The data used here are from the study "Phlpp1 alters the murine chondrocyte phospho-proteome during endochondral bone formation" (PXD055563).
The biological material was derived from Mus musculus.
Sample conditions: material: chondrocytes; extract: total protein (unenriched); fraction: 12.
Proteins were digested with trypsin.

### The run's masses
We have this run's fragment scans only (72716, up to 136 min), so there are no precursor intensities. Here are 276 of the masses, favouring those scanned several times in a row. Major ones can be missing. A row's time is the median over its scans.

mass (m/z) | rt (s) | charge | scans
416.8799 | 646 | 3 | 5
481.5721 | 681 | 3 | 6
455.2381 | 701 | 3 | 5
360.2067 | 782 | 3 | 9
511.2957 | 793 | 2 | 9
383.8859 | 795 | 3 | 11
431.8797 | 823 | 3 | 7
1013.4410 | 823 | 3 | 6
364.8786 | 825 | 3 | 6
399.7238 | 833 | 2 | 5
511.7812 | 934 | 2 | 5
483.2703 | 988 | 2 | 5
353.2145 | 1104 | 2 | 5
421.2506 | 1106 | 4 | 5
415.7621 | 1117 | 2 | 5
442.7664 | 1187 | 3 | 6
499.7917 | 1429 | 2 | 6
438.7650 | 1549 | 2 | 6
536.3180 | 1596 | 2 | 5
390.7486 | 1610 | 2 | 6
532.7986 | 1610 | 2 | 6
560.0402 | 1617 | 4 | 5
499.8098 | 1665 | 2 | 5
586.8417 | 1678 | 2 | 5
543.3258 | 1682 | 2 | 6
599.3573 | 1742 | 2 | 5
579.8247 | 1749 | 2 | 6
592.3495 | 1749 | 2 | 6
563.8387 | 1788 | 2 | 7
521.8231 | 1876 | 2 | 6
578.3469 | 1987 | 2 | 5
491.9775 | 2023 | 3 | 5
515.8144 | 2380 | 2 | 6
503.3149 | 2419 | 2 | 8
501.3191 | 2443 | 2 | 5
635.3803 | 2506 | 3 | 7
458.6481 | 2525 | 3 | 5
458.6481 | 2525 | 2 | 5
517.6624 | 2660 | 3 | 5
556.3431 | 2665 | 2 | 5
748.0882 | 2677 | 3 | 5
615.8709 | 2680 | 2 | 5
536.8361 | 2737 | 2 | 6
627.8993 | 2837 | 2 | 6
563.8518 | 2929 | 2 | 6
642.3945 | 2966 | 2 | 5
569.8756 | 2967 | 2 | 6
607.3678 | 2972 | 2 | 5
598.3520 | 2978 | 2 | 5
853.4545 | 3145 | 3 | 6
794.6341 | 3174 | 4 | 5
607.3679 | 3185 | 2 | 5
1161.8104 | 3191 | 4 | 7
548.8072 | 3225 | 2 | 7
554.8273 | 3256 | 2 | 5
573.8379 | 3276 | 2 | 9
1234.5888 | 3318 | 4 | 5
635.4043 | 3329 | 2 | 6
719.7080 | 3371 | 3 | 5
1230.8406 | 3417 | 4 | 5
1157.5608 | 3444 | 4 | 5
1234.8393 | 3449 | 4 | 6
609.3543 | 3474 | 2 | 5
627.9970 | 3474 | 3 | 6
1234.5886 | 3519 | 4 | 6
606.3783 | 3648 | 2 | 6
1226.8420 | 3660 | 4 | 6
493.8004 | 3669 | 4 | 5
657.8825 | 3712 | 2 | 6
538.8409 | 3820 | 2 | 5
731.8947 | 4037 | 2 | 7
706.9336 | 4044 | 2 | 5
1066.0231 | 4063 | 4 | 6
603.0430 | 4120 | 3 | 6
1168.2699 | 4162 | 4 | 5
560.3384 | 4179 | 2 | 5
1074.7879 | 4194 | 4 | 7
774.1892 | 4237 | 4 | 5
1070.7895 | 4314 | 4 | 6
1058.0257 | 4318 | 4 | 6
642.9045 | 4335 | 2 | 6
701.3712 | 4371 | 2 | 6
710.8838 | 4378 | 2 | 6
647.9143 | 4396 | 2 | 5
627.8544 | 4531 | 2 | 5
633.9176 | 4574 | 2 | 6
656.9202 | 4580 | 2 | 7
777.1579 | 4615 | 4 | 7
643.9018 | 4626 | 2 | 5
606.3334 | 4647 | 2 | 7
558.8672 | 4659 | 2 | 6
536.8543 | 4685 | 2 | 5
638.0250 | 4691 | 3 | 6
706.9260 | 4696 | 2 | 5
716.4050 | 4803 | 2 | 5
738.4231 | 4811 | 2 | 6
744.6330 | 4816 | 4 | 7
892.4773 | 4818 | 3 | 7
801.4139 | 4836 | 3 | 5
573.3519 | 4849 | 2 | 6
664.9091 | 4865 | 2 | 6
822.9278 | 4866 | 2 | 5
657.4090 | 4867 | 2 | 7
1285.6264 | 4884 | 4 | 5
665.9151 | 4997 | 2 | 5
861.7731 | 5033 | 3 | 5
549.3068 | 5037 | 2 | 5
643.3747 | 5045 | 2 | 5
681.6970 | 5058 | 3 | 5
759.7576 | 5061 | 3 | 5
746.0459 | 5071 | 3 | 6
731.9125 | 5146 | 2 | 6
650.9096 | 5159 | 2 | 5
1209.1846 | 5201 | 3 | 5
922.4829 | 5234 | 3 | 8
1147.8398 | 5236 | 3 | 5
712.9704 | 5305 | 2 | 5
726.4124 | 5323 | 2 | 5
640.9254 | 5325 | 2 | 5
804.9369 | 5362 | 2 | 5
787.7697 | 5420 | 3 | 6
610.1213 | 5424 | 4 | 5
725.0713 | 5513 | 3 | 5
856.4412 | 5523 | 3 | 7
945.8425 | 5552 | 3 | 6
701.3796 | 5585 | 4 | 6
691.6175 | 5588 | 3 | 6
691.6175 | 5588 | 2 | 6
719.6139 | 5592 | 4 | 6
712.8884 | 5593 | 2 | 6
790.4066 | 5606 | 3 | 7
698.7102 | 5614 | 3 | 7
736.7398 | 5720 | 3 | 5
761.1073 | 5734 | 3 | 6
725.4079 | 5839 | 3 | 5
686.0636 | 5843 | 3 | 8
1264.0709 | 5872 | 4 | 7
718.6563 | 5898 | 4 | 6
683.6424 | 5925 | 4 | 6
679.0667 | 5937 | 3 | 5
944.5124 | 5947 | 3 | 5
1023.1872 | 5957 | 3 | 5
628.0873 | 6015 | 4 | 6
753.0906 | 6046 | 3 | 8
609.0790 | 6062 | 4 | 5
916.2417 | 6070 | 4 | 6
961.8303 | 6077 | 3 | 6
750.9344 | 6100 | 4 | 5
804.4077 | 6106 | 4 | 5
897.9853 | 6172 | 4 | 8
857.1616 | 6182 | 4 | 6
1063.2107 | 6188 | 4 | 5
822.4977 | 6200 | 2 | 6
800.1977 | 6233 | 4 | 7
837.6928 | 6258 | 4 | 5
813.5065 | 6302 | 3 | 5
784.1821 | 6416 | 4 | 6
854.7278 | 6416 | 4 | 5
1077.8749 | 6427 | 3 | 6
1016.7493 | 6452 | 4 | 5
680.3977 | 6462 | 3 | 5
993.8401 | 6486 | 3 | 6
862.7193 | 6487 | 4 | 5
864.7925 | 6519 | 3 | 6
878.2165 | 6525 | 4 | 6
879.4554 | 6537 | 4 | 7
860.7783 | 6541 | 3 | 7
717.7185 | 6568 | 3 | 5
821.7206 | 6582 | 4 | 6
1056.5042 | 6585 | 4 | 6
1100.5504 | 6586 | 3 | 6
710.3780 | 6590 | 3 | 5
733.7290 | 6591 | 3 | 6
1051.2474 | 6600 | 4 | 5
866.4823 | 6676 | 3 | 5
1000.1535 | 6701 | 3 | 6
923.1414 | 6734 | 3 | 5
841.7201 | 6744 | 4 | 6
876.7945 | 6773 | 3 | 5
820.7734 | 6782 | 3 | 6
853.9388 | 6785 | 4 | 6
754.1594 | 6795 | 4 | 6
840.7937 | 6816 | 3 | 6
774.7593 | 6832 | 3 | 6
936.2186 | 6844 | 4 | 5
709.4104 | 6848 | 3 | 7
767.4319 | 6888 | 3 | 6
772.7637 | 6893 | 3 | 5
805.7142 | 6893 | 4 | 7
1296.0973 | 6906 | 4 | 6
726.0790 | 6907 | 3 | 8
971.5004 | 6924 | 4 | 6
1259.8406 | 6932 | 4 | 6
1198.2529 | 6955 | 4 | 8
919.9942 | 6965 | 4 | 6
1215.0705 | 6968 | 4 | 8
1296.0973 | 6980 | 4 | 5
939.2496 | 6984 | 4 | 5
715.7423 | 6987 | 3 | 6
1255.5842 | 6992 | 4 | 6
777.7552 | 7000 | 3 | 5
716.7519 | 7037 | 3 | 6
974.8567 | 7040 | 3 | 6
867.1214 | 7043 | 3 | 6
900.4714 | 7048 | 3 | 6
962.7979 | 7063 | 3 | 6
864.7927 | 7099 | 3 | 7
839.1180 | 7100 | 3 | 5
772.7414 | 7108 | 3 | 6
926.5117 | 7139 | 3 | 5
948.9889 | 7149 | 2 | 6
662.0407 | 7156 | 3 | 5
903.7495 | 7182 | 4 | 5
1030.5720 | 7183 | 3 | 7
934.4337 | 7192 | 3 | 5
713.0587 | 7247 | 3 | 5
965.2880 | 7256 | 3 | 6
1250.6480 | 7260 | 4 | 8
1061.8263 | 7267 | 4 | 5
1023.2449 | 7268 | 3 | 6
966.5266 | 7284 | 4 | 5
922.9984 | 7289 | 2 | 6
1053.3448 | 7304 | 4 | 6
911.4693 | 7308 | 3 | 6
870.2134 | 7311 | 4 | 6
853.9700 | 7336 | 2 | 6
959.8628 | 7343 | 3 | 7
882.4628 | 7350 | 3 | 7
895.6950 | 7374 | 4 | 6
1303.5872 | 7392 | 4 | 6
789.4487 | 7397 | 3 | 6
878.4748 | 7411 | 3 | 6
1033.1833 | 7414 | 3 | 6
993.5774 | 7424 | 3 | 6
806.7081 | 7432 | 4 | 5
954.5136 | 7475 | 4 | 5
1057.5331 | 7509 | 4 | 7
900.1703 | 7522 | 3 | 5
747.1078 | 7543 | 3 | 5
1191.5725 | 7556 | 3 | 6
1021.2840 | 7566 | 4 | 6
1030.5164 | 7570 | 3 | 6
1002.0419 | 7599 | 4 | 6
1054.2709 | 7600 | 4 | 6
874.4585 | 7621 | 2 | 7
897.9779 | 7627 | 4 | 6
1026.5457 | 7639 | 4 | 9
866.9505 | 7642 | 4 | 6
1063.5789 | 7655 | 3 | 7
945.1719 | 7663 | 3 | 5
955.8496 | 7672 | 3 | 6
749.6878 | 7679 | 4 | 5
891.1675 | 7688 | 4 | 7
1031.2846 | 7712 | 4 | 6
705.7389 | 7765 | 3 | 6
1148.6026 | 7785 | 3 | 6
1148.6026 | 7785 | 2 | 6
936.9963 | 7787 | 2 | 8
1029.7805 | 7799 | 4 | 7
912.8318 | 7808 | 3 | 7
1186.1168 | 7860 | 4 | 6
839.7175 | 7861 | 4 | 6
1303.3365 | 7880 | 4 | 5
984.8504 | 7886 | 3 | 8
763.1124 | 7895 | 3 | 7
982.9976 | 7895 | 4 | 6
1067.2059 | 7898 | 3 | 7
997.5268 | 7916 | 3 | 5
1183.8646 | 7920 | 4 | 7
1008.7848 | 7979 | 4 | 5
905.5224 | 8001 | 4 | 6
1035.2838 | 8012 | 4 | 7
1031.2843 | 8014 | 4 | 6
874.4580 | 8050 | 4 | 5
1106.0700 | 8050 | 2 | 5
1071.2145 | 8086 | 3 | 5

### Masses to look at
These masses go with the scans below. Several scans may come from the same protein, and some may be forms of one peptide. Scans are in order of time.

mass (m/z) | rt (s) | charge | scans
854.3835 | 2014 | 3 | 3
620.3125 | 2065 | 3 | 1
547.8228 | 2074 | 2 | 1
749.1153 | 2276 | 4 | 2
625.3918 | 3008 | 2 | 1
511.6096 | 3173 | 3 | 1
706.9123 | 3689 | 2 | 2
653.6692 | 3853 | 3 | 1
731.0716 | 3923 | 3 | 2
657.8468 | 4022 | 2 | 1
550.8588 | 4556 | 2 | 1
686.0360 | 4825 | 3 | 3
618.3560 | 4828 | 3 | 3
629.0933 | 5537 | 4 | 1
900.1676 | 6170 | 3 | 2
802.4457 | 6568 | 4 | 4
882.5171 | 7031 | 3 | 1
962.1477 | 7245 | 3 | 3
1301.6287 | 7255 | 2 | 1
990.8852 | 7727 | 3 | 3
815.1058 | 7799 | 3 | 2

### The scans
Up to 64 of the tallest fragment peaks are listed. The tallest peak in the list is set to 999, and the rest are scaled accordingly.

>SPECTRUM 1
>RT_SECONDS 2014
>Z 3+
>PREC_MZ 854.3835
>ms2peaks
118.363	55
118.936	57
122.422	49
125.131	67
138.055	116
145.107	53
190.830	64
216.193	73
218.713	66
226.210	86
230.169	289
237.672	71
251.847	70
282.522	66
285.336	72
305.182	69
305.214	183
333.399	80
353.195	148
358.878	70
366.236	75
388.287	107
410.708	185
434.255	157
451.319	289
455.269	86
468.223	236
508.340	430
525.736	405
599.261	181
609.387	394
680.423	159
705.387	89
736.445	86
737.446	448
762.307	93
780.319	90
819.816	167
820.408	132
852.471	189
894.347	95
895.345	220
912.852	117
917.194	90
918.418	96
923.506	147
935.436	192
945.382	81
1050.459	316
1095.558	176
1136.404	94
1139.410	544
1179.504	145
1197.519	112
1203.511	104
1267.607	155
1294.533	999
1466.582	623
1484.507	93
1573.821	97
Call: (+304.21)-ERDDDDEDGDGDADGATGK(+304.21), probability 0.99
From: Methionine aminopeptidase 2 (Metap2, O08663)
Interpreted peaks: [(305.214, "whole tag"), (353.195, "b(3) 2+"), (410.708, "b(4) 2+"), (434.255, "b(1)"), (451.319, "y(1)"), (468.223, "b(5) 2+"), (508.340, "y(2)"), (525.736, "b(6) 2+"), (609.387, "y(3)"), (680.423, "y(4)"), (705.387, "b(3)"), (737.446, "y(5)"), (762.307, "b(11) 2+"), (819.816, "b(12) 2+"), (820.408, "b(4)"), (852.471, "y(6)"), (912.852, "b(14) 2+"), (918.418, "b(5)-NH3"), (923.506, "y(7)"), (935.436, "b(5)"), (1050.459, "b(6)"), (1095.558, "y(9)"), (1179.504, "b(7)"), (1267.607, "y(11)"), (1294.533, "b(8)"), (1466.582, "b(10)")]

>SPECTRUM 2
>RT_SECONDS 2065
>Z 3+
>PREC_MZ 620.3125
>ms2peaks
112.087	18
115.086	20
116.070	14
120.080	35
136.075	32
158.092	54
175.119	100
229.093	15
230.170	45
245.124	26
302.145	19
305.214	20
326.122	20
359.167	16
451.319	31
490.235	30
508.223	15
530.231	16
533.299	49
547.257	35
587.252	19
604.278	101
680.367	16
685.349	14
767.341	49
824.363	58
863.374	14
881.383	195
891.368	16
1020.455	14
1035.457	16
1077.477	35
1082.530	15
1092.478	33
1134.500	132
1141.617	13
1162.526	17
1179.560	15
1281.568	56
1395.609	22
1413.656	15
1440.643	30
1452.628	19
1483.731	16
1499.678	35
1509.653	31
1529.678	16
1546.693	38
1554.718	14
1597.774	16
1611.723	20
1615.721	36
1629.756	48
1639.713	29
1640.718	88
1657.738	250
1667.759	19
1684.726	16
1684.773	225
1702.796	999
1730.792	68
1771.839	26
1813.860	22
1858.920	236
Call: (+304.21)-GGNFGGR(+28.03)GGYGGGGGGSR, probability 0.70
From: Heterogeneous nuclear ribonucleoprotein A3 (Hnrnpa3, Q8BG05), if the peptide is right
Interpreted peaks: [(112.087, "imm. R-NH3"), (120.080, "imm. F"), (136.075, "imm. Y"), (158.092, "y(1)-NH3"), (175.119, "y(1)"), (229.093, "GGGG internal"), (245.124, "y(2)-NH3"), (302.145, "y(3)-NH3"), (305.214, "whole tag"), (359.167, "y(4)-NH3"), (490.235, "y(6)"), (530.231, "y(7)-NH3"), (533.299, "b(3)"), (547.257, "y(7)"), (587.252, "y(8)-NH3"), (604.278, "y(8)"), (680.367, "b(4)"), (685.349, "b(12) 2+"), (767.341, "y(9)"), (824.363, "y(10)"), (863.374, "y(11)-H2O"), (881.383, "y(11)"), (1162.526, "y(14)-NH3"), (1179.560, "y(14)"), (1483.731, "b(14)"), (1597.774, "b(16)"), (1858.920, "p")]

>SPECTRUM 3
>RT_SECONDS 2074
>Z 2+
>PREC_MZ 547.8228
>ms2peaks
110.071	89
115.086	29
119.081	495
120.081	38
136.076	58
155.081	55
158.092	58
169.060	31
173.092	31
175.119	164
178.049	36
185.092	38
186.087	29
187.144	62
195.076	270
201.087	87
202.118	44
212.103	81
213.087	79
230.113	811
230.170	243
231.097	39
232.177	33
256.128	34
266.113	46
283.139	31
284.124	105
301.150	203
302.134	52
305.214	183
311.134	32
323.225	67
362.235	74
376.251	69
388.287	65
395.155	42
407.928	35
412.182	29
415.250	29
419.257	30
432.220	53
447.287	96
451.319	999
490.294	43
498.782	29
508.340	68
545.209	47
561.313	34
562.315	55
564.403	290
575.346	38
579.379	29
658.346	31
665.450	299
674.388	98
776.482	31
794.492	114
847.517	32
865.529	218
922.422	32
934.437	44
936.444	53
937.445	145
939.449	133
Call: TQAETIK(+304.21), probability 0.99
From: RAB6-interacting golgin (Gorab, Q8BRM2)
Interpreted peaks: [(173.092, "AE-CO internal"), (201.087, "AE internal"), (202.118, "a(2)"), (212.103, "b(2)-H2O"), (213.087, "b(2)-NH3"), (230.113, "b(2)"), (231.097, "ET internal"), (283.139, "b(3)-H2O"), (284.124, "b(3)-NH3"), (301.150, "b(3)"), (302.134, "AET internal"), (305.214, "whole tag"), (412.182, "b(4)-H2O"), (451.319, "y(1)"), (564.403, "y(2)"), (665.450, "y(3)"), (776.482, "y(4)-H2O"), (794.492, "y(4)"), (847.517, "y(5)-H2O"), (865.529, "y(5)")]

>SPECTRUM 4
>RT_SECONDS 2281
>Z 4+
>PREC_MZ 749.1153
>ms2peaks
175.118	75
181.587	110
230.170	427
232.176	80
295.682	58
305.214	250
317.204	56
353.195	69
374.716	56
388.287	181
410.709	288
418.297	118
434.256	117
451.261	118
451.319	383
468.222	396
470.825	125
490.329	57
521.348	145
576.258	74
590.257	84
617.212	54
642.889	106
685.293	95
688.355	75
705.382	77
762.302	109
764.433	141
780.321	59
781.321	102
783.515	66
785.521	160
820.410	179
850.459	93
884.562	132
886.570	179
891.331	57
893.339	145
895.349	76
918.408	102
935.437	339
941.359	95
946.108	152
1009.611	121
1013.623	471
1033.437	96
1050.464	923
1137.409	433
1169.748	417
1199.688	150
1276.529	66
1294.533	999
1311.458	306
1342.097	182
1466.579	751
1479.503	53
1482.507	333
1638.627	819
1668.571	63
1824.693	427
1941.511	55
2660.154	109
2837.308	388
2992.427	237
Relative to scan 1, this peptide measures about 432.30 Da heavier. Shared peaks include that scan's b(4) 2+, b(5), b(5) 2+, b(6), b(8), b(10), b(11) 2+ and y(1). Shifted by that mass: that scan's y(5) to 1169.748 (y(6) here).
Call: (+304.21)-ERDDDDEDGDGDADGATGK(+304.21)K(+304.21), probability 0.99
From: Methionine aminopeptidase 2 (Metap2, O08663)
Interpreted peaks: [(295.682, "b(2) 2+"), (305.214, "whole tag"), (353.195, "b(3) 2+"), (410.709, "b(4) 2+"), (434.256, "b(1)"), (451.319, "y(1)"), (468.222, "b(5) 2+"), (470.825, "y(3) 2+"), (490.329, "GK(+304.21) internal"), (521.348, "y(4) 2+"), (590.257, "b(7) 2+"), (642.889, "y(7) 2+"), (688.355, "b(3)-NH3"), (705.382, "b(3)"), (762.302, "b(11) 2+"), (764.433, "y(10) 2+"), (820.410, "b(4)"), (850.459, "y(12) 2+"), (918.408, "b(5)-NH3"), (935.437, "b(5)"), (941.359, "b(15) 2+"), (1033.437, "b(6)-NH3"), (1050.464, "b(6)"), (1169.748, "y(6)"), (1276.529, "b(8)-H2O"), (1294.533, "b(8)"), (1466.579, "b(10)"), (1638.627, "b(12)"), (1824.693, "b(14)")]

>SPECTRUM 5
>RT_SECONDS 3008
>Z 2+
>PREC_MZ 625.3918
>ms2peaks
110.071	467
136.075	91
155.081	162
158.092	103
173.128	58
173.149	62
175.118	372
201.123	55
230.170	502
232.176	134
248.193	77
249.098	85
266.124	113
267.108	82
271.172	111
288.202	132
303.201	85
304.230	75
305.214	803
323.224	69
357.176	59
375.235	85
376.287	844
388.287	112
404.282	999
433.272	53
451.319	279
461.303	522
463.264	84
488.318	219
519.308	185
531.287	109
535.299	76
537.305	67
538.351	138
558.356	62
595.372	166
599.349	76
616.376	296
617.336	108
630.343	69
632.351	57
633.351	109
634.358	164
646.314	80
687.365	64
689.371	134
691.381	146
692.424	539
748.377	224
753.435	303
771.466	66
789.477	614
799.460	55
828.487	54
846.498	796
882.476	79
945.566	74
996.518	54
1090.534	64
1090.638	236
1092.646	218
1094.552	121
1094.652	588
Call: (+304.21)-VGPPGSK(+304.21), probability 0.99
From: Collagen alpha-2(IX) chain (Col9a2, Q07643)
Interpreted peaks: [(155.081, "GP internal"), (305.214, "whole tag"), (376.287, "a(1)"), (404.282, "b(1)"), (451.319, "y(1)"), (461.303, "b(2)"), (538.351, "y(2)"), (558.356, "b(3)"), (595.372, "y(3)"), (692.424, "y(4)"), (771.466, "y(5)-H2O"), (789.477, "y(5)"), (799.460, "b(6)"), (828.487, "y(6)-H2O"), (846.498, "y(6)")]
Probable second peptide in the scan: (+304.21)-VDNDENEHQLSLR, 3+, precursor 624.98. Ions: y(1) 175.118, y(2) 288.202, y(3) 375.235, y(4) 488.318, b(2) 519.308, y(5) 616.376, b(3) 633.351, b(4) 748.377, y(6) 753.435, y(7) 882.476, y(8) 996.518

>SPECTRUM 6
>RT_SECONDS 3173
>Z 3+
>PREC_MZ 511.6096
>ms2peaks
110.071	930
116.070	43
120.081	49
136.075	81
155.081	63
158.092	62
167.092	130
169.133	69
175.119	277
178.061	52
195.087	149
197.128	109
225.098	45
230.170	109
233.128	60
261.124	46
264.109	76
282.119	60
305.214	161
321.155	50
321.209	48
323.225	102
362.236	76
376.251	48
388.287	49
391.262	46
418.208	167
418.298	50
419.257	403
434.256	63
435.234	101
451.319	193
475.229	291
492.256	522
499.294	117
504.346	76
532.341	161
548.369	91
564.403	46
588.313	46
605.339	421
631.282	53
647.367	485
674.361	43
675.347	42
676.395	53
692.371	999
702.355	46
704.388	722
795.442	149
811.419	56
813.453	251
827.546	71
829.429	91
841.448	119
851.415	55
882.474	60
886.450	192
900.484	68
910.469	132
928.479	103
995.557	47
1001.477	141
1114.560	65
Call: (+304.21)-NLN(+0.98)GHSIGPYR, probability 0.99
From: Methionine aminopeptidase 2 (Metap2, O08663)
Interpreted peaks: [(110.071, "imm. H"), (136.075, "imm. Y"), (155.081, "GP internal"), (158.092, "y(1)-NH3"), (167.092, "GH-CO internal"), (175.119, "y(1)"), (195.087, "GH internal"), (225.098, "HS internal"), (233.128, "PY-CO internal"), (261.124, "PY internal"), (264.109, "GHS-H2O internal"), (282.119, "GHS internal"), (305.214, "whole tag"), (321.155, "y(2)-NH3"), (391.262, "a(1)"), (418.208, "y(3)-NH3"), (419.257, "b(1)"), (435.234, "y(3)"), (475.229, "y(4)-NH3"), (492.256, "y(4)"), (504.346, "a(2)"), (532.341, "b(2)"), (588.313, "y(5)-NH3"), (605.339, "y(5)"), (647.367, "b(3)"), (674.361, "y(6)-H2O"), (675.347, "y(6)-NH3"), (676.395, "a(4)"), (692.371, "y(6)"), (704.388, "b(4)"), (811.419, "y(7)-H2O"), (813.453, "a(5)"), (829.429, "y(7)"), (841.448, "b(5)"), (886.450, "y(8)"), (900.484, "a(6)"), (910.469, "b(6)-H2O"), (928.479, "b(6)"), (1001.477, "y(9)"), (1114.560, "y(10)")]

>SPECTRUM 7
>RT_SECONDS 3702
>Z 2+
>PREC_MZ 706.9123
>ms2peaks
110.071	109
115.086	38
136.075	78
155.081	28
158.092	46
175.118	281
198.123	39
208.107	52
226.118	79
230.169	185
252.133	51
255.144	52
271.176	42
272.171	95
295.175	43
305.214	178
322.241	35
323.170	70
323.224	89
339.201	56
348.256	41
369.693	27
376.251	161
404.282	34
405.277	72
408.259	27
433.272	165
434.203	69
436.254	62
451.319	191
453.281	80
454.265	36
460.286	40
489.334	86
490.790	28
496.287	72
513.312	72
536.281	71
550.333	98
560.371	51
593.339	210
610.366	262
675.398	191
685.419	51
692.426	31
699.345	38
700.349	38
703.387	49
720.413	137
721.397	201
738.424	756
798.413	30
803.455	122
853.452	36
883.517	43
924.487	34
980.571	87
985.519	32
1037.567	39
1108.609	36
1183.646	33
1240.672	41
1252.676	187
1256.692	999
Call: (+304.21)-ALADQPPGALR, probability 0.99
From: Ncbp2 antisense 2 (head to head) (Ncbp2as2, A0A0J9YTR2)
Interpreted peaks: [(155.081, "PG internal"), (158.092, "y(1)-NH3"), (175.118, "y(1)"), (198.123, "QP-CO internal"), (226.118, "QP internal"), (252.133, "PPG internal"), (271.176, "y(2)-NH3"), (305.214, "whole tag"), (323.170, "QPP internal"), (339.201, "PGAL internal"), (348.256, "a(1)"), (376.251, "b(1)"), (436.254, "PPGAL internal"), (489.334, "b(2)"), (496.287, "y(5)-NH3"), (513.312, "y(5)"), (560.371, "b(3)"), (593.339, "y(6)-NH3"), (610.366, "y(6)"), (675.398, "b(4)"), (721.397, "y(7)-NH3"), (738.424, "y(7)"), (803.455, "b(5)"), (853.452, "y(8)"), (924.487, "y(9)"), (1037.567, "y(10)")]

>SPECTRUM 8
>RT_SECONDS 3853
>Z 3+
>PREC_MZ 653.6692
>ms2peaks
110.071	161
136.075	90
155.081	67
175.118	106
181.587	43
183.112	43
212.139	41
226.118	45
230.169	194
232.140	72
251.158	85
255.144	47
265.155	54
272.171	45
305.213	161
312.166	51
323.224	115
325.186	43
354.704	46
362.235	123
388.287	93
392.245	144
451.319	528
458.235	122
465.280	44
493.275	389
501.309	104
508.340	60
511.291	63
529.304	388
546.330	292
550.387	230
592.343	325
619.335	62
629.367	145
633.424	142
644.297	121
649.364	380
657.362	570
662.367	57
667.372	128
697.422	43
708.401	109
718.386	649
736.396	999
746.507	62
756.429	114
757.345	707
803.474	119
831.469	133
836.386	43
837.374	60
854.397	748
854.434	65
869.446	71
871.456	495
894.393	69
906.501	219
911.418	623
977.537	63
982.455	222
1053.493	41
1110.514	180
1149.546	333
Call: (+304.21)-GMVGSIGAAGPP(+15.99)GEEGPR, probability 0.90
From: Collagen alpha-2(IX) chain (Col9a2, Q07643)
Interpreted peaks: [(155.081, "GP internal"), (175.118, "y(1)"), (226.118, "AGP internal"), (255.144, "y(2)-NH3"), (272.171, "y(2)"), (305.213, "whole tag"), (312.166, "y(3)-NH3"), (362.235, "b(1)"), (458.235, "y(4)"), (465.280, "a(2)"), (493.275, "b(2)"), (592.343, "b(3)"), (644.297, "y(6)"), (649.364, "b(4)"), (708.401, "a(5)"), (718.386, "b(5)-H2O"), (736.396, "b(5)"), (757.345, "y(7)"), (831.469, "b(6)-H2O"), (836.386, "y(8)-H2O"), (837.374, "y(8)-NH3"), (854.397, "y(8)"), (894.393, "y(9)-NH3"), (906.501, "b(7)"), (911.418, "y(9)"), (977.537, "b(8)"), (982.455, "y(10)"), (1053.493, "y(11)"), (1110.514, "y(12)")]

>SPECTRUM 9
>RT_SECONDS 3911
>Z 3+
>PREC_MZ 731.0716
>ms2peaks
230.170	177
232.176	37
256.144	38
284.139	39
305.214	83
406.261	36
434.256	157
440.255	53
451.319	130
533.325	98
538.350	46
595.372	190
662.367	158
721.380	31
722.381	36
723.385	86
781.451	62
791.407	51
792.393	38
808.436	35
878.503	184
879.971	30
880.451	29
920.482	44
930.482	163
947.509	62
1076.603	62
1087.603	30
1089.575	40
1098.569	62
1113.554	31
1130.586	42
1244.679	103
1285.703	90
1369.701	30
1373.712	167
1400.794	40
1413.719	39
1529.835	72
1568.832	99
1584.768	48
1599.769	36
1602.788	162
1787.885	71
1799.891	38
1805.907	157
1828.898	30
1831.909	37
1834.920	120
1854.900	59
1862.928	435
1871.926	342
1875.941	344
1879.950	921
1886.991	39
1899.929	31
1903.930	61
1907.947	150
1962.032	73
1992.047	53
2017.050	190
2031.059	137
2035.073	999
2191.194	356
Call: (+304.21)-EVEERPAPTPWGSK(+304.21), probability 0.99
From: Actin-related protein 2/3 complex subunit 1B (Arpc1b, Q9WV32)
Interpreted peaks: [(305.214, "whole tag"), (406.261, "a(1)"), (434.256, "b(1)"), (451.319, "y(1)"), (533.325, "b(2)"), (538.350, "y(2)"), (595.372, "y(3)"), (662.367, "b(3)"), (781.451, "y(4)"), (791.407, "b(4)"), (878.503, "y(5)"), (930.482, "b(5)-NH3"), (947.509, "b(5)"), (1076.603, "y(7)"), (1098.569, "b(7)-NH3"), (1400.794, "y(10)"), (1529.835, "y(11)"), (2191.194, "p")]

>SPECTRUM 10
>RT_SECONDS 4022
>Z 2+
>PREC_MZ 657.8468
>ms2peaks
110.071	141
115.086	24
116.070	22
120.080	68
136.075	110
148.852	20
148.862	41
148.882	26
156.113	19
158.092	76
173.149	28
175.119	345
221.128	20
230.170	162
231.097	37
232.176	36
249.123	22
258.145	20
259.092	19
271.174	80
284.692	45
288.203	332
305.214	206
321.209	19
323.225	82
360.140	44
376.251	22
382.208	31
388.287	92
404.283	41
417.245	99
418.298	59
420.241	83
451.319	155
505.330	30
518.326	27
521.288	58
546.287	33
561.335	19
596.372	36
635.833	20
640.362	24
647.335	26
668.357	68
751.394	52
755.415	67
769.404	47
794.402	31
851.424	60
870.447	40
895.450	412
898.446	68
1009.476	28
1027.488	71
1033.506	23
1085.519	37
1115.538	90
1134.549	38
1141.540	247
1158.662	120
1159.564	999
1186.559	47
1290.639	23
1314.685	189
Call: (+304.21)-DTFTEELR, probability 0.99
From: Ncbp2 antisense 2 (head to head) (Ncbp2as2, A0A0J9YTR2)
Interpreted peaks: [(120.080, "imm. F"), (158.092, "y(1)-NH3"), (175.119, "y(1)"), (271.174, "y(2)-NH3"), (288.203, "y(2)"), (305.214, "whole tag"), (360.140, "TEE internal"), (417.245, "y(3)"), (420.241, "b(1)"), (521.288, "b(2)"), (546.287, "y(4)"), (640.362, "a(3)"), (647.335, "y(5)"), (668.357, "b(3)"), (751.394, "b(4)-H2O"), (769.404, "b(4)"), (794.402, "y(6)"), (870.447, "a(5)"), (895.450, "y(7)"), (898.446, "b(5)"), (1009.476, "b(6)-H2O"), (1027.488, "b(6)"), (1314.685, "p")]

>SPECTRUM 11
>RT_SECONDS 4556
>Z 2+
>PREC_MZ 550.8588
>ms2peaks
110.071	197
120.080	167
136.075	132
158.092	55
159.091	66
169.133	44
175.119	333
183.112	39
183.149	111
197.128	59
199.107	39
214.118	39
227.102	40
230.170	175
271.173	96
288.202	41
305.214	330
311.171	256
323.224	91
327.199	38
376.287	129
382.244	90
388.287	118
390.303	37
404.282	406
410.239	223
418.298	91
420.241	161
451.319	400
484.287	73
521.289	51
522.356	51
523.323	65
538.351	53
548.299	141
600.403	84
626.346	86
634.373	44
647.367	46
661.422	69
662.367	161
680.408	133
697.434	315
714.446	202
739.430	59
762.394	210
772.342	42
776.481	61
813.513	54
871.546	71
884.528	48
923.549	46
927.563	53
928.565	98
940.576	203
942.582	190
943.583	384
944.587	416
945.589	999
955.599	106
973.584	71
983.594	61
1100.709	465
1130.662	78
Call: (+304.21)-VPVNVLR, probability 0.70
From: Ras GTPase-activating protein 2 (Rasa2, P58069), if the peptide is right
Interpreted peaks: [(158.092, "y(1)-NH3"), (175.119, "y(1)"), (271.173, "y(2)-NH3"), (288.202, "y(2)"), (305.214, "whole tag"), (311.171, "PVN internal"), (376.287, "a(1)"), (404.282, "b(1)"), (410.239, "PVNV internal"), (484.287, "y(4)-NH3"), (523.323, "PVNVL internal"), (600.403, "b(3)"), (680.408, "y(6)-NH3"), (697.434, "y(6)"), (714.446, "b(4)"), (813.513, "b(5)"), (1100.709, "p")]

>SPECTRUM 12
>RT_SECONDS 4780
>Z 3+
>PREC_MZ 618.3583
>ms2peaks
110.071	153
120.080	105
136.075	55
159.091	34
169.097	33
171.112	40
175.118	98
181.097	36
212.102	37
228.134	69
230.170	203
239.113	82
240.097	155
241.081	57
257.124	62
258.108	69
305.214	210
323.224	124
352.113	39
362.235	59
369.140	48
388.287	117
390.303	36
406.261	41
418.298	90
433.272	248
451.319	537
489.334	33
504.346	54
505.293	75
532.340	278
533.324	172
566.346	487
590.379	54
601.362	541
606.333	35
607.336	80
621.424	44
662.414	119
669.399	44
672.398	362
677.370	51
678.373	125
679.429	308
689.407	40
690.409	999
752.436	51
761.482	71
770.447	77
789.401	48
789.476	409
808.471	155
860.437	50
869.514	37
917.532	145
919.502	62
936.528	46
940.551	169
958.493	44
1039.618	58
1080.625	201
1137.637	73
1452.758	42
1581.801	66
Call: (+304.21)-GAVSAVQQELDK(+304.21), probability 0.99
From: Methionine aminopeptidase 2 (Metap2, O08663)
Interpreted peaks: [(171.112, "AV internal"), (228.134, "VQ internal"), (240.097, "QE-H2O internal"), (257.124, "QQ internal"), (258.108, "QE internal"), (305.214, "whole tag"), (362.235, "b(1)"), (433.272, "b(2)"), (451.319, "y(1)"), (504.346, "a(3)"), (532.340, "b(3)"), (566.346, "y(2)"), (601.362, "b(4)-H2O"), (662.414, "a(5)"), (672.398, "b(5)-H2O"), (679.429, "y(3)"), (690.409, "b(5)"), (761.482, "a(6)"), (789.476, "b(6)"), (808.471, "y(4)"), (917.532, "b(7)"), (919.502, "y(5)-NH3"), (936.528, "y(5)")]

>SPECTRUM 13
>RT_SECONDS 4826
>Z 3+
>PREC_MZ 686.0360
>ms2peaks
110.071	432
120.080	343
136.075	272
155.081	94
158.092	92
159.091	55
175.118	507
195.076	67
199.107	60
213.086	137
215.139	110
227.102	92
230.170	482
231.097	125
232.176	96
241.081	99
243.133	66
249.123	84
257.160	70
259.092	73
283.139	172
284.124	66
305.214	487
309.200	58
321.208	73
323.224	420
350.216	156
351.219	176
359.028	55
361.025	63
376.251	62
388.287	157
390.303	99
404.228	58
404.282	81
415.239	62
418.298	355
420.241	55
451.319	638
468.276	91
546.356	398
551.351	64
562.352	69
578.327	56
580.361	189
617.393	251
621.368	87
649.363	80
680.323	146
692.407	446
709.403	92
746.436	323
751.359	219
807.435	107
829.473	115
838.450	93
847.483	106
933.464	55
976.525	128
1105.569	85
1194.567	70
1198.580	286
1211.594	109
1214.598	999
Call: (+304.21)-LQAETEELEEEK(+304.21), probability 0.99
From: Fos-related antigen 2 (Fosl2, P47930)
Interpreted peaks: [(305.214, "whole tag"), (390.303, "a(1)"), (418.298, "b(1)"), (451.319, "y(1)"), (546.356, "b(2)"), (562.352, "y(2)-H2O"), (580.361, "y(2)"), (617.393, "b(3)"), (709.403, "y(3)"), (746.436, "b(4)"), (829.473, "b(5)-H2O"), (838.450, "y(4)"), (847.483, "b(5)"), (976.525, "b(6)"), (1105.569, "b(7)")]

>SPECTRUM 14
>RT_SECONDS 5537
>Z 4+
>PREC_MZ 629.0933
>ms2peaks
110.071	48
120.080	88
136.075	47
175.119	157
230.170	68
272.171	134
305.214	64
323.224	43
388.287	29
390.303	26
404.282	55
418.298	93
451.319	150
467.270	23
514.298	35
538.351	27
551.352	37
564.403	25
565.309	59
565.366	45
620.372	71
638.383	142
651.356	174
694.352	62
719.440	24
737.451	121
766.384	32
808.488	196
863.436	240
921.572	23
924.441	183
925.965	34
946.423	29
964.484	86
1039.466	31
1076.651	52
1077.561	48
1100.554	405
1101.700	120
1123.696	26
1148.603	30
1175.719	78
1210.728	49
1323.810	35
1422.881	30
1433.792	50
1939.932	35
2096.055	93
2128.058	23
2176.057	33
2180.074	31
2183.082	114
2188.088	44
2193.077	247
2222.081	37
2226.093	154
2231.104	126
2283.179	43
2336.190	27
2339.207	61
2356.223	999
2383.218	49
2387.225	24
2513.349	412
Call: (+304.21)-IFVGGIK(+304.21)EDTEEYNLR + a sodium ion in place of a proton (+21.982 Da) (site open), probability 0.40
From: Heterogeneous nuclear ribonucleoprotein A3 (Hnrnpa3, Q8BG05), if the peptide is right
Interpreted peaks: [(120.080, "imm. F"), (136.075, "imm. Y"), (175.119, "y(1)"), (305.214, "whole tag"), (390.303, "a(1)"), (418.298, "b(1)"), (565.309, "y(4)"), (565.366, "b(2)"), (694.352, "y(5)"), (924.441, "y(7)"), (1039.466, "y(8)"), (2096.055, "y(15)"), (2513.349, "p")]

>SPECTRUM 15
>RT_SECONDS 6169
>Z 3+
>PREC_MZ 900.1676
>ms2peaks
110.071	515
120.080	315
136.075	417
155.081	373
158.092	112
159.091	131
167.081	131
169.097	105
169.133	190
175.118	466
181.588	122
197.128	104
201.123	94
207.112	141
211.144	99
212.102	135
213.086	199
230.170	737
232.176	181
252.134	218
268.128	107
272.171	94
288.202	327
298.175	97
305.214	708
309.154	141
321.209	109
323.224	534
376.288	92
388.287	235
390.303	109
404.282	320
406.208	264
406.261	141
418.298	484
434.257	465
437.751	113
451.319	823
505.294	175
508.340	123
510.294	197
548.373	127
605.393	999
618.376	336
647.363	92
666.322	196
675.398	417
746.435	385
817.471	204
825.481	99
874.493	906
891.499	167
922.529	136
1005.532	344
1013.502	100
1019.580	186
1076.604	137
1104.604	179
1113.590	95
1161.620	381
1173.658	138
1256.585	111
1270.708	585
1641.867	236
Call: (+304.21)-EALGAAGMVGLPGPPGPPGYPGK(+304.21), probability 0.99
From: Collagen alpha-2(IX) chain (Col9a2, Q07643)
Interpreted peaks: [(136.075, "imm. Y"), (155.081, "PG internal"), (211.144, "LP internal"), (252.134, "PGP internal"), (305.214, "whole tag"), (309.154, "GPPG internal"), (406.208, "PGPPG internal"), (406.261, "a(1)"), (434.257, "b(1)"), (451.319, "y(1)"), (505.294, "b(2)"), (508.340, "y(2)"), (510.294, "y(7) 2+"), (605.393, "y(3)"), (618.376, "b(3)"), (675.398, "b(4)"), (746.435, "b(5)"), (817.471, "b(6)"), (825.481, "y(5)"), (874.493, "b(7)"), (922.529, "y(6)"), (1005.532, "b(8)"), (1019.580, "y(7)"), (1076.604, "y(8)"), (1104.604, "b(9)"), (1161.620, "b(10)"), (1173.658, "y(9)"), (1270.708, "y(10)")]

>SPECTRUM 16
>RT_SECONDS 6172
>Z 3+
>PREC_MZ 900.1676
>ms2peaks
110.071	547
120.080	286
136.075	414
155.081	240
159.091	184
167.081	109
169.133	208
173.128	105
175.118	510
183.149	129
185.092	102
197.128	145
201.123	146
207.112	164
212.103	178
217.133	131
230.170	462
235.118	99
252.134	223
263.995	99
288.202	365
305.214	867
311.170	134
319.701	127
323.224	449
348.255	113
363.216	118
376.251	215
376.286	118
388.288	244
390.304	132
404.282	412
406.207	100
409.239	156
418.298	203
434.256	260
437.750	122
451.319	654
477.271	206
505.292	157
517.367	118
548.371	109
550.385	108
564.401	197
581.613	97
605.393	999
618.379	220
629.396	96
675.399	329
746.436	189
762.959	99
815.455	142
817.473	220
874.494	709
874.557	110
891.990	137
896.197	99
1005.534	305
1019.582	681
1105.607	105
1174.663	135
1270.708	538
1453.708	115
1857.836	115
Same precursor as scan 15 and at about the same time. The peaks in common include scan 15's b(5), b(6), b(7), b(8), y(1), y(3), y(7) and y(10).
Call: (+304.21)-EALGAAGMVGLPGPPGPPGYPGK(+304.21), probability 0.98
From: Collagen alpha-2(IX) chain (Col9a2, Q07643)
Interpreted peaks: [(136.075, "imm. Y"), (252.134, "PGP internal"), (305.214, "whole tag"), (406.207, "PGPPG internal"), (434.256, "b(1)"), (451.319, "y(1)"), (505.292, "b(2)"), (605.393, "y(3)"), (618.379, "b(3)"), (675.399, "b(4)"), (746.436, "b(5)"), (817.473, "b(6)"), (874.494, "b(7)"), (1005.534, "b(8)"), (1019.582, "y(7)"), (1270.708, "y(10)")]

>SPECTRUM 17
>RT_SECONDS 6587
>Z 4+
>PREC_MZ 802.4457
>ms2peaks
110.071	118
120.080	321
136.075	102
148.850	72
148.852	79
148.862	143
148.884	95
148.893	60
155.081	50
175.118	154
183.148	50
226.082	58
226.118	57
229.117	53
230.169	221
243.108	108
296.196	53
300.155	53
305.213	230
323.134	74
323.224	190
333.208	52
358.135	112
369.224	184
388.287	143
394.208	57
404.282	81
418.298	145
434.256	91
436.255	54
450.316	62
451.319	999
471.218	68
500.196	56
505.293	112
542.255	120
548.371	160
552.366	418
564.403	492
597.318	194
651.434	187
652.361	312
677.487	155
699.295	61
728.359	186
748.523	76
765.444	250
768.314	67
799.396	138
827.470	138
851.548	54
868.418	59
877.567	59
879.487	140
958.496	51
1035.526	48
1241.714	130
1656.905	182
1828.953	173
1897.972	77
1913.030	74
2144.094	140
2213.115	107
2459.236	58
Call: (+304.21)-EAFLNTEDK(+304.21)GDSLDSVEALIK(+304.21), probability 0.99
From: Spectrin alpha chain, non-erythrocytic 1 (Sptan1, P16546)
Interpreted peaks: [(120.080, "imm. F"), (229.117, "LD internal"), (300.155, "VEA internal"), (305.213, "whole tag"), (434.256, "b(1)"), (451.319, "y(1)"), (505.293, "b(2)"), (564.403, "y(2)"), (652.361, "b(3)"), (677.487, "y(3)"), (748.523, "y(4)"), (765.444, "b(4)"), (877.567, "y(5)"), (879.487, "b(5)"), (958.496, "b(12) 2+"), (1656.905, "b(9)"), (1828.953, "b(11)"), (1897.972, "b(12)-H2O"), (2144.094, "b(14)"), (2213.115, "b(15)-H2O"), (2459.236, "b(17)")]

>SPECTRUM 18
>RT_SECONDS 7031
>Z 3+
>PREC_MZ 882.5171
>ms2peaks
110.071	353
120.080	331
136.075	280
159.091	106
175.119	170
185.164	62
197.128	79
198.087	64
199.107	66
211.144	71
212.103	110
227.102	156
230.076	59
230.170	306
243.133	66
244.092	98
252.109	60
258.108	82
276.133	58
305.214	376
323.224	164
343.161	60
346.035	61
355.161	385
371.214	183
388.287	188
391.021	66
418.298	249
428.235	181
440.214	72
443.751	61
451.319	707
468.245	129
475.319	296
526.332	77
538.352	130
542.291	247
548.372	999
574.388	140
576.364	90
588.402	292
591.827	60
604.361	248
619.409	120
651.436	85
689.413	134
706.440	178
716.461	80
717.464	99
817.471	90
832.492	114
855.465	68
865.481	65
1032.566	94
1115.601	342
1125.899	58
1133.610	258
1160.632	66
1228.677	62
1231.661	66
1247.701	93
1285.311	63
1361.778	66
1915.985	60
Call: (+304.21)-LGLQDGSASLLPEQLLSAPK(+304.21), probability 0.90
From: RAB6-interacting golgin (Gorab, Q8BRM2)
Interpreted peaks: [(305.214, "whole tag"), (355.161, "PEQ internal"), (418.298, "b(1)"), (451.319, "y(1)"), (468.245, "LPEQ internal"), (475.319, "b(2)"), (548.372, "y(2)"), (588.402, "b(3)"), (619.409, "y(3)"), (689.413, "y(4)-NH3"), (706.440, "y(4)"), (716.461, "b(4)"), (1115.601, "b(9)-H2O"), (1133.610, "b(9)"), (1228.677, "b(10)-H2O")]

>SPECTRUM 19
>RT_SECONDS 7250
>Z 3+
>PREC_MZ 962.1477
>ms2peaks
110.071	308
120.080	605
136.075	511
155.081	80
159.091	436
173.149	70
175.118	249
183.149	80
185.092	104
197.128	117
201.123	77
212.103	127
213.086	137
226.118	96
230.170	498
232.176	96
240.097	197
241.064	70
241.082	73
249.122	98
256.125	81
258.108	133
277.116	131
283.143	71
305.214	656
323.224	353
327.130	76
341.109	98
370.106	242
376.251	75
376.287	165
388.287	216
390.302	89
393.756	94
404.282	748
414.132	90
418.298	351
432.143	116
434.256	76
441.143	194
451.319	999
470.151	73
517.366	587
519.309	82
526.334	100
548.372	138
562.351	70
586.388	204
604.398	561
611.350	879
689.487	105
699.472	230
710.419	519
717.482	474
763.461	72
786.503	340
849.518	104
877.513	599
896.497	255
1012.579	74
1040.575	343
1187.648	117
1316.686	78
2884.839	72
Call: (+304.21)-VISIC(+57.02)YFEQENDWWVC(+57.02)K(+304.21), probability 0.99
From: Actin-related protein 2/3 complex subunit 1B (Arpc1b, Q9WV32)
Interpreted peaks: [(120.080, "imm. F"), (136.075, "imm. Y"), (159.091, "imm. W"), (201.123, "IS internal"), (240.097, "EQ-H2O internal"), (249.122, "FE-CO internal"), (258.108, "EQ internal"), (277.116, "FE internal"), (305.214, "whole tag"), (376.287, "a(1)"), (404.282, "b(1)"), (451.319, "y(1)"), (517.366, "b(2)"), (586.388, "b(3)-H2O"), (604.398, "b(3)"), (611.350, "y(2)"), (689.487, "a(4)"), (699.472, "b(4)-H2O"), (710.419, "y(3)"), (717.482, "b(4)"), (849.518, "a(5)"), (877.513, "b(5)"), (896.497, "y(4)"), (1012.579, "a(6)"), (1040.575, "b(6)"), (1187.648, "b(7)"), (1316.686, "b(8)")]

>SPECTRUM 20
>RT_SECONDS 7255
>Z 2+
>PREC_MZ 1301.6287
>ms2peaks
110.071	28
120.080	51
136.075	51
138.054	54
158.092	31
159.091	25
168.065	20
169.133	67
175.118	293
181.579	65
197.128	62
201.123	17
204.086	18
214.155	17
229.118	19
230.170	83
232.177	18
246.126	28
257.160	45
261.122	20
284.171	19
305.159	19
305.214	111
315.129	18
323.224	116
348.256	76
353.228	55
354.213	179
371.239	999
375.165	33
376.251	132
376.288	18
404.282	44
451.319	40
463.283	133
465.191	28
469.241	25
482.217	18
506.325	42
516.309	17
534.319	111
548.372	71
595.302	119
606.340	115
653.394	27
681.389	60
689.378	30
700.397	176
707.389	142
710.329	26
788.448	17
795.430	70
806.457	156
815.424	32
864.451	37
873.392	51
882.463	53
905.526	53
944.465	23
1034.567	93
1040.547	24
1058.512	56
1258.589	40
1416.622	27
Call: (+304.21)-ASAFNSWFENAEEDLTDPVR, probability 0.99
From: Spectrin alpha chain, non-erythrocytic 1 (Sptan1, P16546)
Interpreted peaks: [(120.080, "imm. F"), (158.092, "y(1)-NH3"), (159.091, "imm. W"), (169.133, "PV-CO internal"), (175.118, "y(1)"), (197.128, "PV internal"), (201.123, "DL-CO internal"), (229.118, "DL internal"), (257.160, "y(2)-NH3"), (305.214, "whole tag"), (315.129, "ENA internal"), (348.256, "a(1)"), (353.228, "y(3)-H2O"), (354.213, "y(3)-NH3"), (371.239, "y(3)"), (376.251, "b(1)"), (463.283, "b(2)"), (469.241, "y(4)-NH3"), (506.325, "a(3)"), (516.309, "b(3)-H2O"), (534.319, "b(3)"), (653.394, "a(4)"), (681.389, "b(4)"), (700.397, "y(6)"), (795.430, "b(5)"), (815.424, "y(7)"), (864.451, "b(6)-H2O"), (882.463, "b(6)"), (944.465, "y(8)"), (1258.589, "y(11)")]

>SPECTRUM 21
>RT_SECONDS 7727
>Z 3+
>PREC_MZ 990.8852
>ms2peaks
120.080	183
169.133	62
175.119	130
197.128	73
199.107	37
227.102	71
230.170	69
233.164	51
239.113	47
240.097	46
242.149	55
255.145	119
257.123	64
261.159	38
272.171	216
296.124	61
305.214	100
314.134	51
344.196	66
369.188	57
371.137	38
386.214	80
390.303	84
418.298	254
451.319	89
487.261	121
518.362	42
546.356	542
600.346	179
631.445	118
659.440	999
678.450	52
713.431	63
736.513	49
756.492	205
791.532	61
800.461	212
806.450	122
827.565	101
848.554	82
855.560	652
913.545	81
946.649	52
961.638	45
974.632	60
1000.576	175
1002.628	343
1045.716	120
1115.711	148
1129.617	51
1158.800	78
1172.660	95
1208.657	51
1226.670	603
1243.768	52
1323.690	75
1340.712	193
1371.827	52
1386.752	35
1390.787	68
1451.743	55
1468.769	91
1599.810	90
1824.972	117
Call: (+304.21)-LQLPVFLQQMQNPESLSILTNPR, probability 0.99
From: Ubiquilin-4 (Ubqln4, Q99NB8)
Interpreted peaks: [(120.080, "imm. F"), (169.133, "PV-CO internal"), (175.119, "y(1)"), (197.128, "PV internal"), (199.107, "PE-CO internal"), (227.102, "PE internal"), (233.164, "FL-CO internal"), (242.149, "QL internal"), (255.145, "y(2)-NH3"), (257.123, "QQ internal"), (261.159, "FL internal"), (272.171, "y(2)"), (296.124, "PES-H2O internal"), (305.214, "whole tag"), (314.134, "PES internal"), (344.196, "PVF internal"), (369.188, "y(3)-NH3"), (386.214, "y(3)"), (390.303, "a(1)"), (418.298, "b(1)"), (487.261, "y(4)"), (518.362, "a(2)"), (546.356, "b(2)"), (600.346, "y(5)"), (631.445, "a(3)"), (659.440, "b(3)"), (713.431, "y(6)"), (756.492, "b(4)"), (800.461, "y(7)"), (827.565, "a(5)"), (855.560, "b(5)"), (913.545, "y(8)"), (974.632, "a(6)"), (1000.576, "y(9)"), (1002.628, "b(6)"), (1115.711, "b(7)"), (1129.617, "y(10)"), (1208.657, "y(11)-H2O"), (1226.670, "y(11)"), (1243.768, "b(8)"), (1323.690, "y(12)-NH3"), (1340.712, "y(12)"), (1371.827, "b(9)"), (1451.743, "y(13)-NH3"), (1468.769, "y(13)"), (1599.810, "y(14)")]

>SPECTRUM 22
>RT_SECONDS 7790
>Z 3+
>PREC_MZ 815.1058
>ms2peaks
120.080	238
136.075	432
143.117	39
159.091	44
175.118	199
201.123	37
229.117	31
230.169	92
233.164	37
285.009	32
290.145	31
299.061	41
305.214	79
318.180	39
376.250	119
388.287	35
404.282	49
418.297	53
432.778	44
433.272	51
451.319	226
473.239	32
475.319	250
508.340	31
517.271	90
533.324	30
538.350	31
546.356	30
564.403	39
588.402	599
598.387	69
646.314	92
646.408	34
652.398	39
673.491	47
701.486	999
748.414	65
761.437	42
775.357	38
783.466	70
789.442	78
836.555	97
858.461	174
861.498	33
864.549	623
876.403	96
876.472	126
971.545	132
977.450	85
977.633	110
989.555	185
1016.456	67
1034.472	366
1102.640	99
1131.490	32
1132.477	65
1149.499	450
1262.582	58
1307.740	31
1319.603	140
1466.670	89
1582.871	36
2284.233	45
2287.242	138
Call: (+304.21)-AVLLYIFGIN(+0.98)GTTEENLDR, probability 0.99
From: Syntaxin-binding protein 3 (Stxbp3, Q60770)
Interpreted peaks: [(120.080, "imm. F"), (136.075, "imm. Y"), (175.118, "y(1)"), (201.123, "IN(+0.98)-CO internal"), (229.117, "IN(+0.98) internal"), (290.145, "y(2)"), (305.214, "whole tag"), (318.180, "IFG internal"), (376.250, "b(1)"), (475.319, "b(2)"), (517.271, "y(4)"), (588.402, "b(3)"), (646.314, "y(5)"), (673.491, "a(4)"), (701.486, "b(4)"), (775.357, "y(6)"), (836.555, "a(5)"), (864.549, "b(5)"), (876.403, "y(7)"), (977.450, "y(8)"), (977.633, "b(6)"), (1016.456, "y(9)-H2O"), (1034.472, "y(9)"), (1131.490, "y(10)-H2O"), (1132.477, "y(10)-NH3"), (1149.499, "y(10)"), (1262.582, "y(11)"), (1319.603, "y(12)"), (1466.670, "y(13)")]

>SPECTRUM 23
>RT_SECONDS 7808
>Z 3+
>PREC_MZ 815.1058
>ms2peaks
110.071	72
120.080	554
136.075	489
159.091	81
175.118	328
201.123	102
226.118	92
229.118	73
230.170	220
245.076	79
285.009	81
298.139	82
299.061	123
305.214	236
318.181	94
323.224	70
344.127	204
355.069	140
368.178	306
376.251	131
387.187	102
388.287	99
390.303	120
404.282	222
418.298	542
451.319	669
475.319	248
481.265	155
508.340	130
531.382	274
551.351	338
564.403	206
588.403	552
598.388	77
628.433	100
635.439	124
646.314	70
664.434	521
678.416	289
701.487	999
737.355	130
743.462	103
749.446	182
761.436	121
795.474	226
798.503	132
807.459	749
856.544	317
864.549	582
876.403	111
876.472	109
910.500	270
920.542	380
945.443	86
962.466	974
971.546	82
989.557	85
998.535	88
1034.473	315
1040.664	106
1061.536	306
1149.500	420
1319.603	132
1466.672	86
Same precursor as scan 22 and at about the same time. Recurring here: that scan's b(5), y(1), y(5), y(7), y(9), y(10), y(12) and y(13).
Call: (+304.21)-AVLLYIFGIN(+0.98)GTTEENLDR, probability 0.99
From: Syntaxin-binding protein 3 (Stxbp3, Q60770)
Interpreted peaks: [(120.080, "imm. F"), (136.075, "imm. Y"), (175.118, "y(1)"), (305.214, "whole tag"), (318.181, "IFG internal"), (376.251, "b(1)"), (387.187, "IN(+0.98)GT internal"), (475.319, "b(2)"), (588.403, "b(3)"), (646.314, "y(5)"), (701.487, "b(4)"), (864.549, "b(5)"), (876.403, "y(7)"), (1034.473, "y(9)"), (1149.500, "y(10)"), (1319.603, "y(12)"), (1466.672, "y(13)")]

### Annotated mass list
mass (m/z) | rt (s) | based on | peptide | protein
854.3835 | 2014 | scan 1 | (+304.21)-ERDDDDEDGDGDADGATGK(+304.21) | Metap2
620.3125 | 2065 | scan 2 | (+304.21)-GGNFGGR(+28.03)GGYGGGGGGSR (uncertain) | Hnrnpa3, if the peptide is right
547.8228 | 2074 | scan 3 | TQAETIK(+304.21) | Gorab
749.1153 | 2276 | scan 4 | (+304.21)-ERDDDDEDGDGDADGATGK(+304.21)K(+304.21) | Metap2
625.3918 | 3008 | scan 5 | (+304.21)-VGPPGSK(+304.21) | Col9a2
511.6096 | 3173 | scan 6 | (+304.21)-NLN(+0.98)GHSIGPYR | Metap2
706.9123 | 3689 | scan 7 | (+304.21)-ALADQPPGALR | Ncbp2as2
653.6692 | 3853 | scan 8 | (+304.21)-GMVGSIGAAGPP(+15.99)GEEGPR | Col9a2
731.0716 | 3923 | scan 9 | (+304.21)-EVEERPAPTPWGSK(+304.21) | Arpc1b
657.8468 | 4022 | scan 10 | (+304.21)-DTFTEELR | Ncbp2as2
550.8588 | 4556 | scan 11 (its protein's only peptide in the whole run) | (+304.21)-VPVNVLR (uncertain) | Rasa2, if the peptide is right (rests on one peptide)
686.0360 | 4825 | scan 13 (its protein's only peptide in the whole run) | (+304.21)-LQAETEELEEEK(+304.21) | Fosl2 (rests on one peptide)
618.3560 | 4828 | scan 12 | (+304.21)-GAVSAVQQELDK(+304.21) | Metap2
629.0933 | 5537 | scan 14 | (+304.21)-IFVGGIK(+304.21)EDTEEYNLR plus a sodium ion in place of a proton (+21.982 Da), site not determined (only a guess) | Hnrnpa3, if the peptide is right
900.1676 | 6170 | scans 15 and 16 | (+304.21)-EALGAAGMVGLPGPPGPPGYPGK(+304.21) | Col9a2
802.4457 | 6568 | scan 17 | (+304.21)-EAFLNTEDK(+304.21)GDSLDSVEALIK(+304.21) | Sptan1
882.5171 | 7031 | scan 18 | (+304.21)-LGLQDGSASLLPEQLLSAPK(+304.21) | Gorab
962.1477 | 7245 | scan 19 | (+304.21)-VISIC(+57.02)YFEQENDWWVC(+57.02)K(+304.21) | Arpc1b
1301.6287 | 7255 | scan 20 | (+304.21)-ASAFNSWFENAEEDLTDPVR | Sptan1
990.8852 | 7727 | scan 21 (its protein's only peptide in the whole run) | (+304.21)-LQLPVFLQQMQNPESLSILTNPR | Ubqln4 (rests on one peptide)
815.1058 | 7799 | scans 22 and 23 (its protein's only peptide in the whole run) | (+304.21)-AVLLYIFGIN(+0.98)GTTEENLDR | Stxbp3 (rests on one peptide)

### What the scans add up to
- Scans 1, 4, 6 and 12: 4 peptides of Methionine aminopeptidase 2 (Metap2, O08663). These scans cover residues 47-58, 80-99 and 327-337 of its 478 residues.
- Scans 3 and 18: 2 peptides of RAB6-interacting golgin (Gorab, Q8BRM2). These scans cover residues 51-70 and 178-184 of its 368 residues.
- Scans 5, 8, 15 and 16: 3 peptides of Collagen alpha-2(IX) chain (Col9a2, Q07643). These scans cover residues 58-64, 252-269 and 546-568 of its 688 residues.
- Scans 7 and 10: 2 peptides of Ncbp2 antisense 2 (head to head) (Ncbp2as2, A0A0J9YTR2). These scans cover residues 53-63 and 71-78 of its 95 residues.
- Scans 9 and 19: 2 peptides of Actin-related protein 2/3 complex subunit 1B (Arpc1b, Q9WV32). These scans cover residues 119-135 and 175-188 of its 372 residues.
- Scans 17 and 20: 2 peptides of Spectrin alpha chain, non-erythrocytic 1 (Sptan1, P16546). These scans cover residues 1465-1485 and 2100-2119 of its 2472 residues.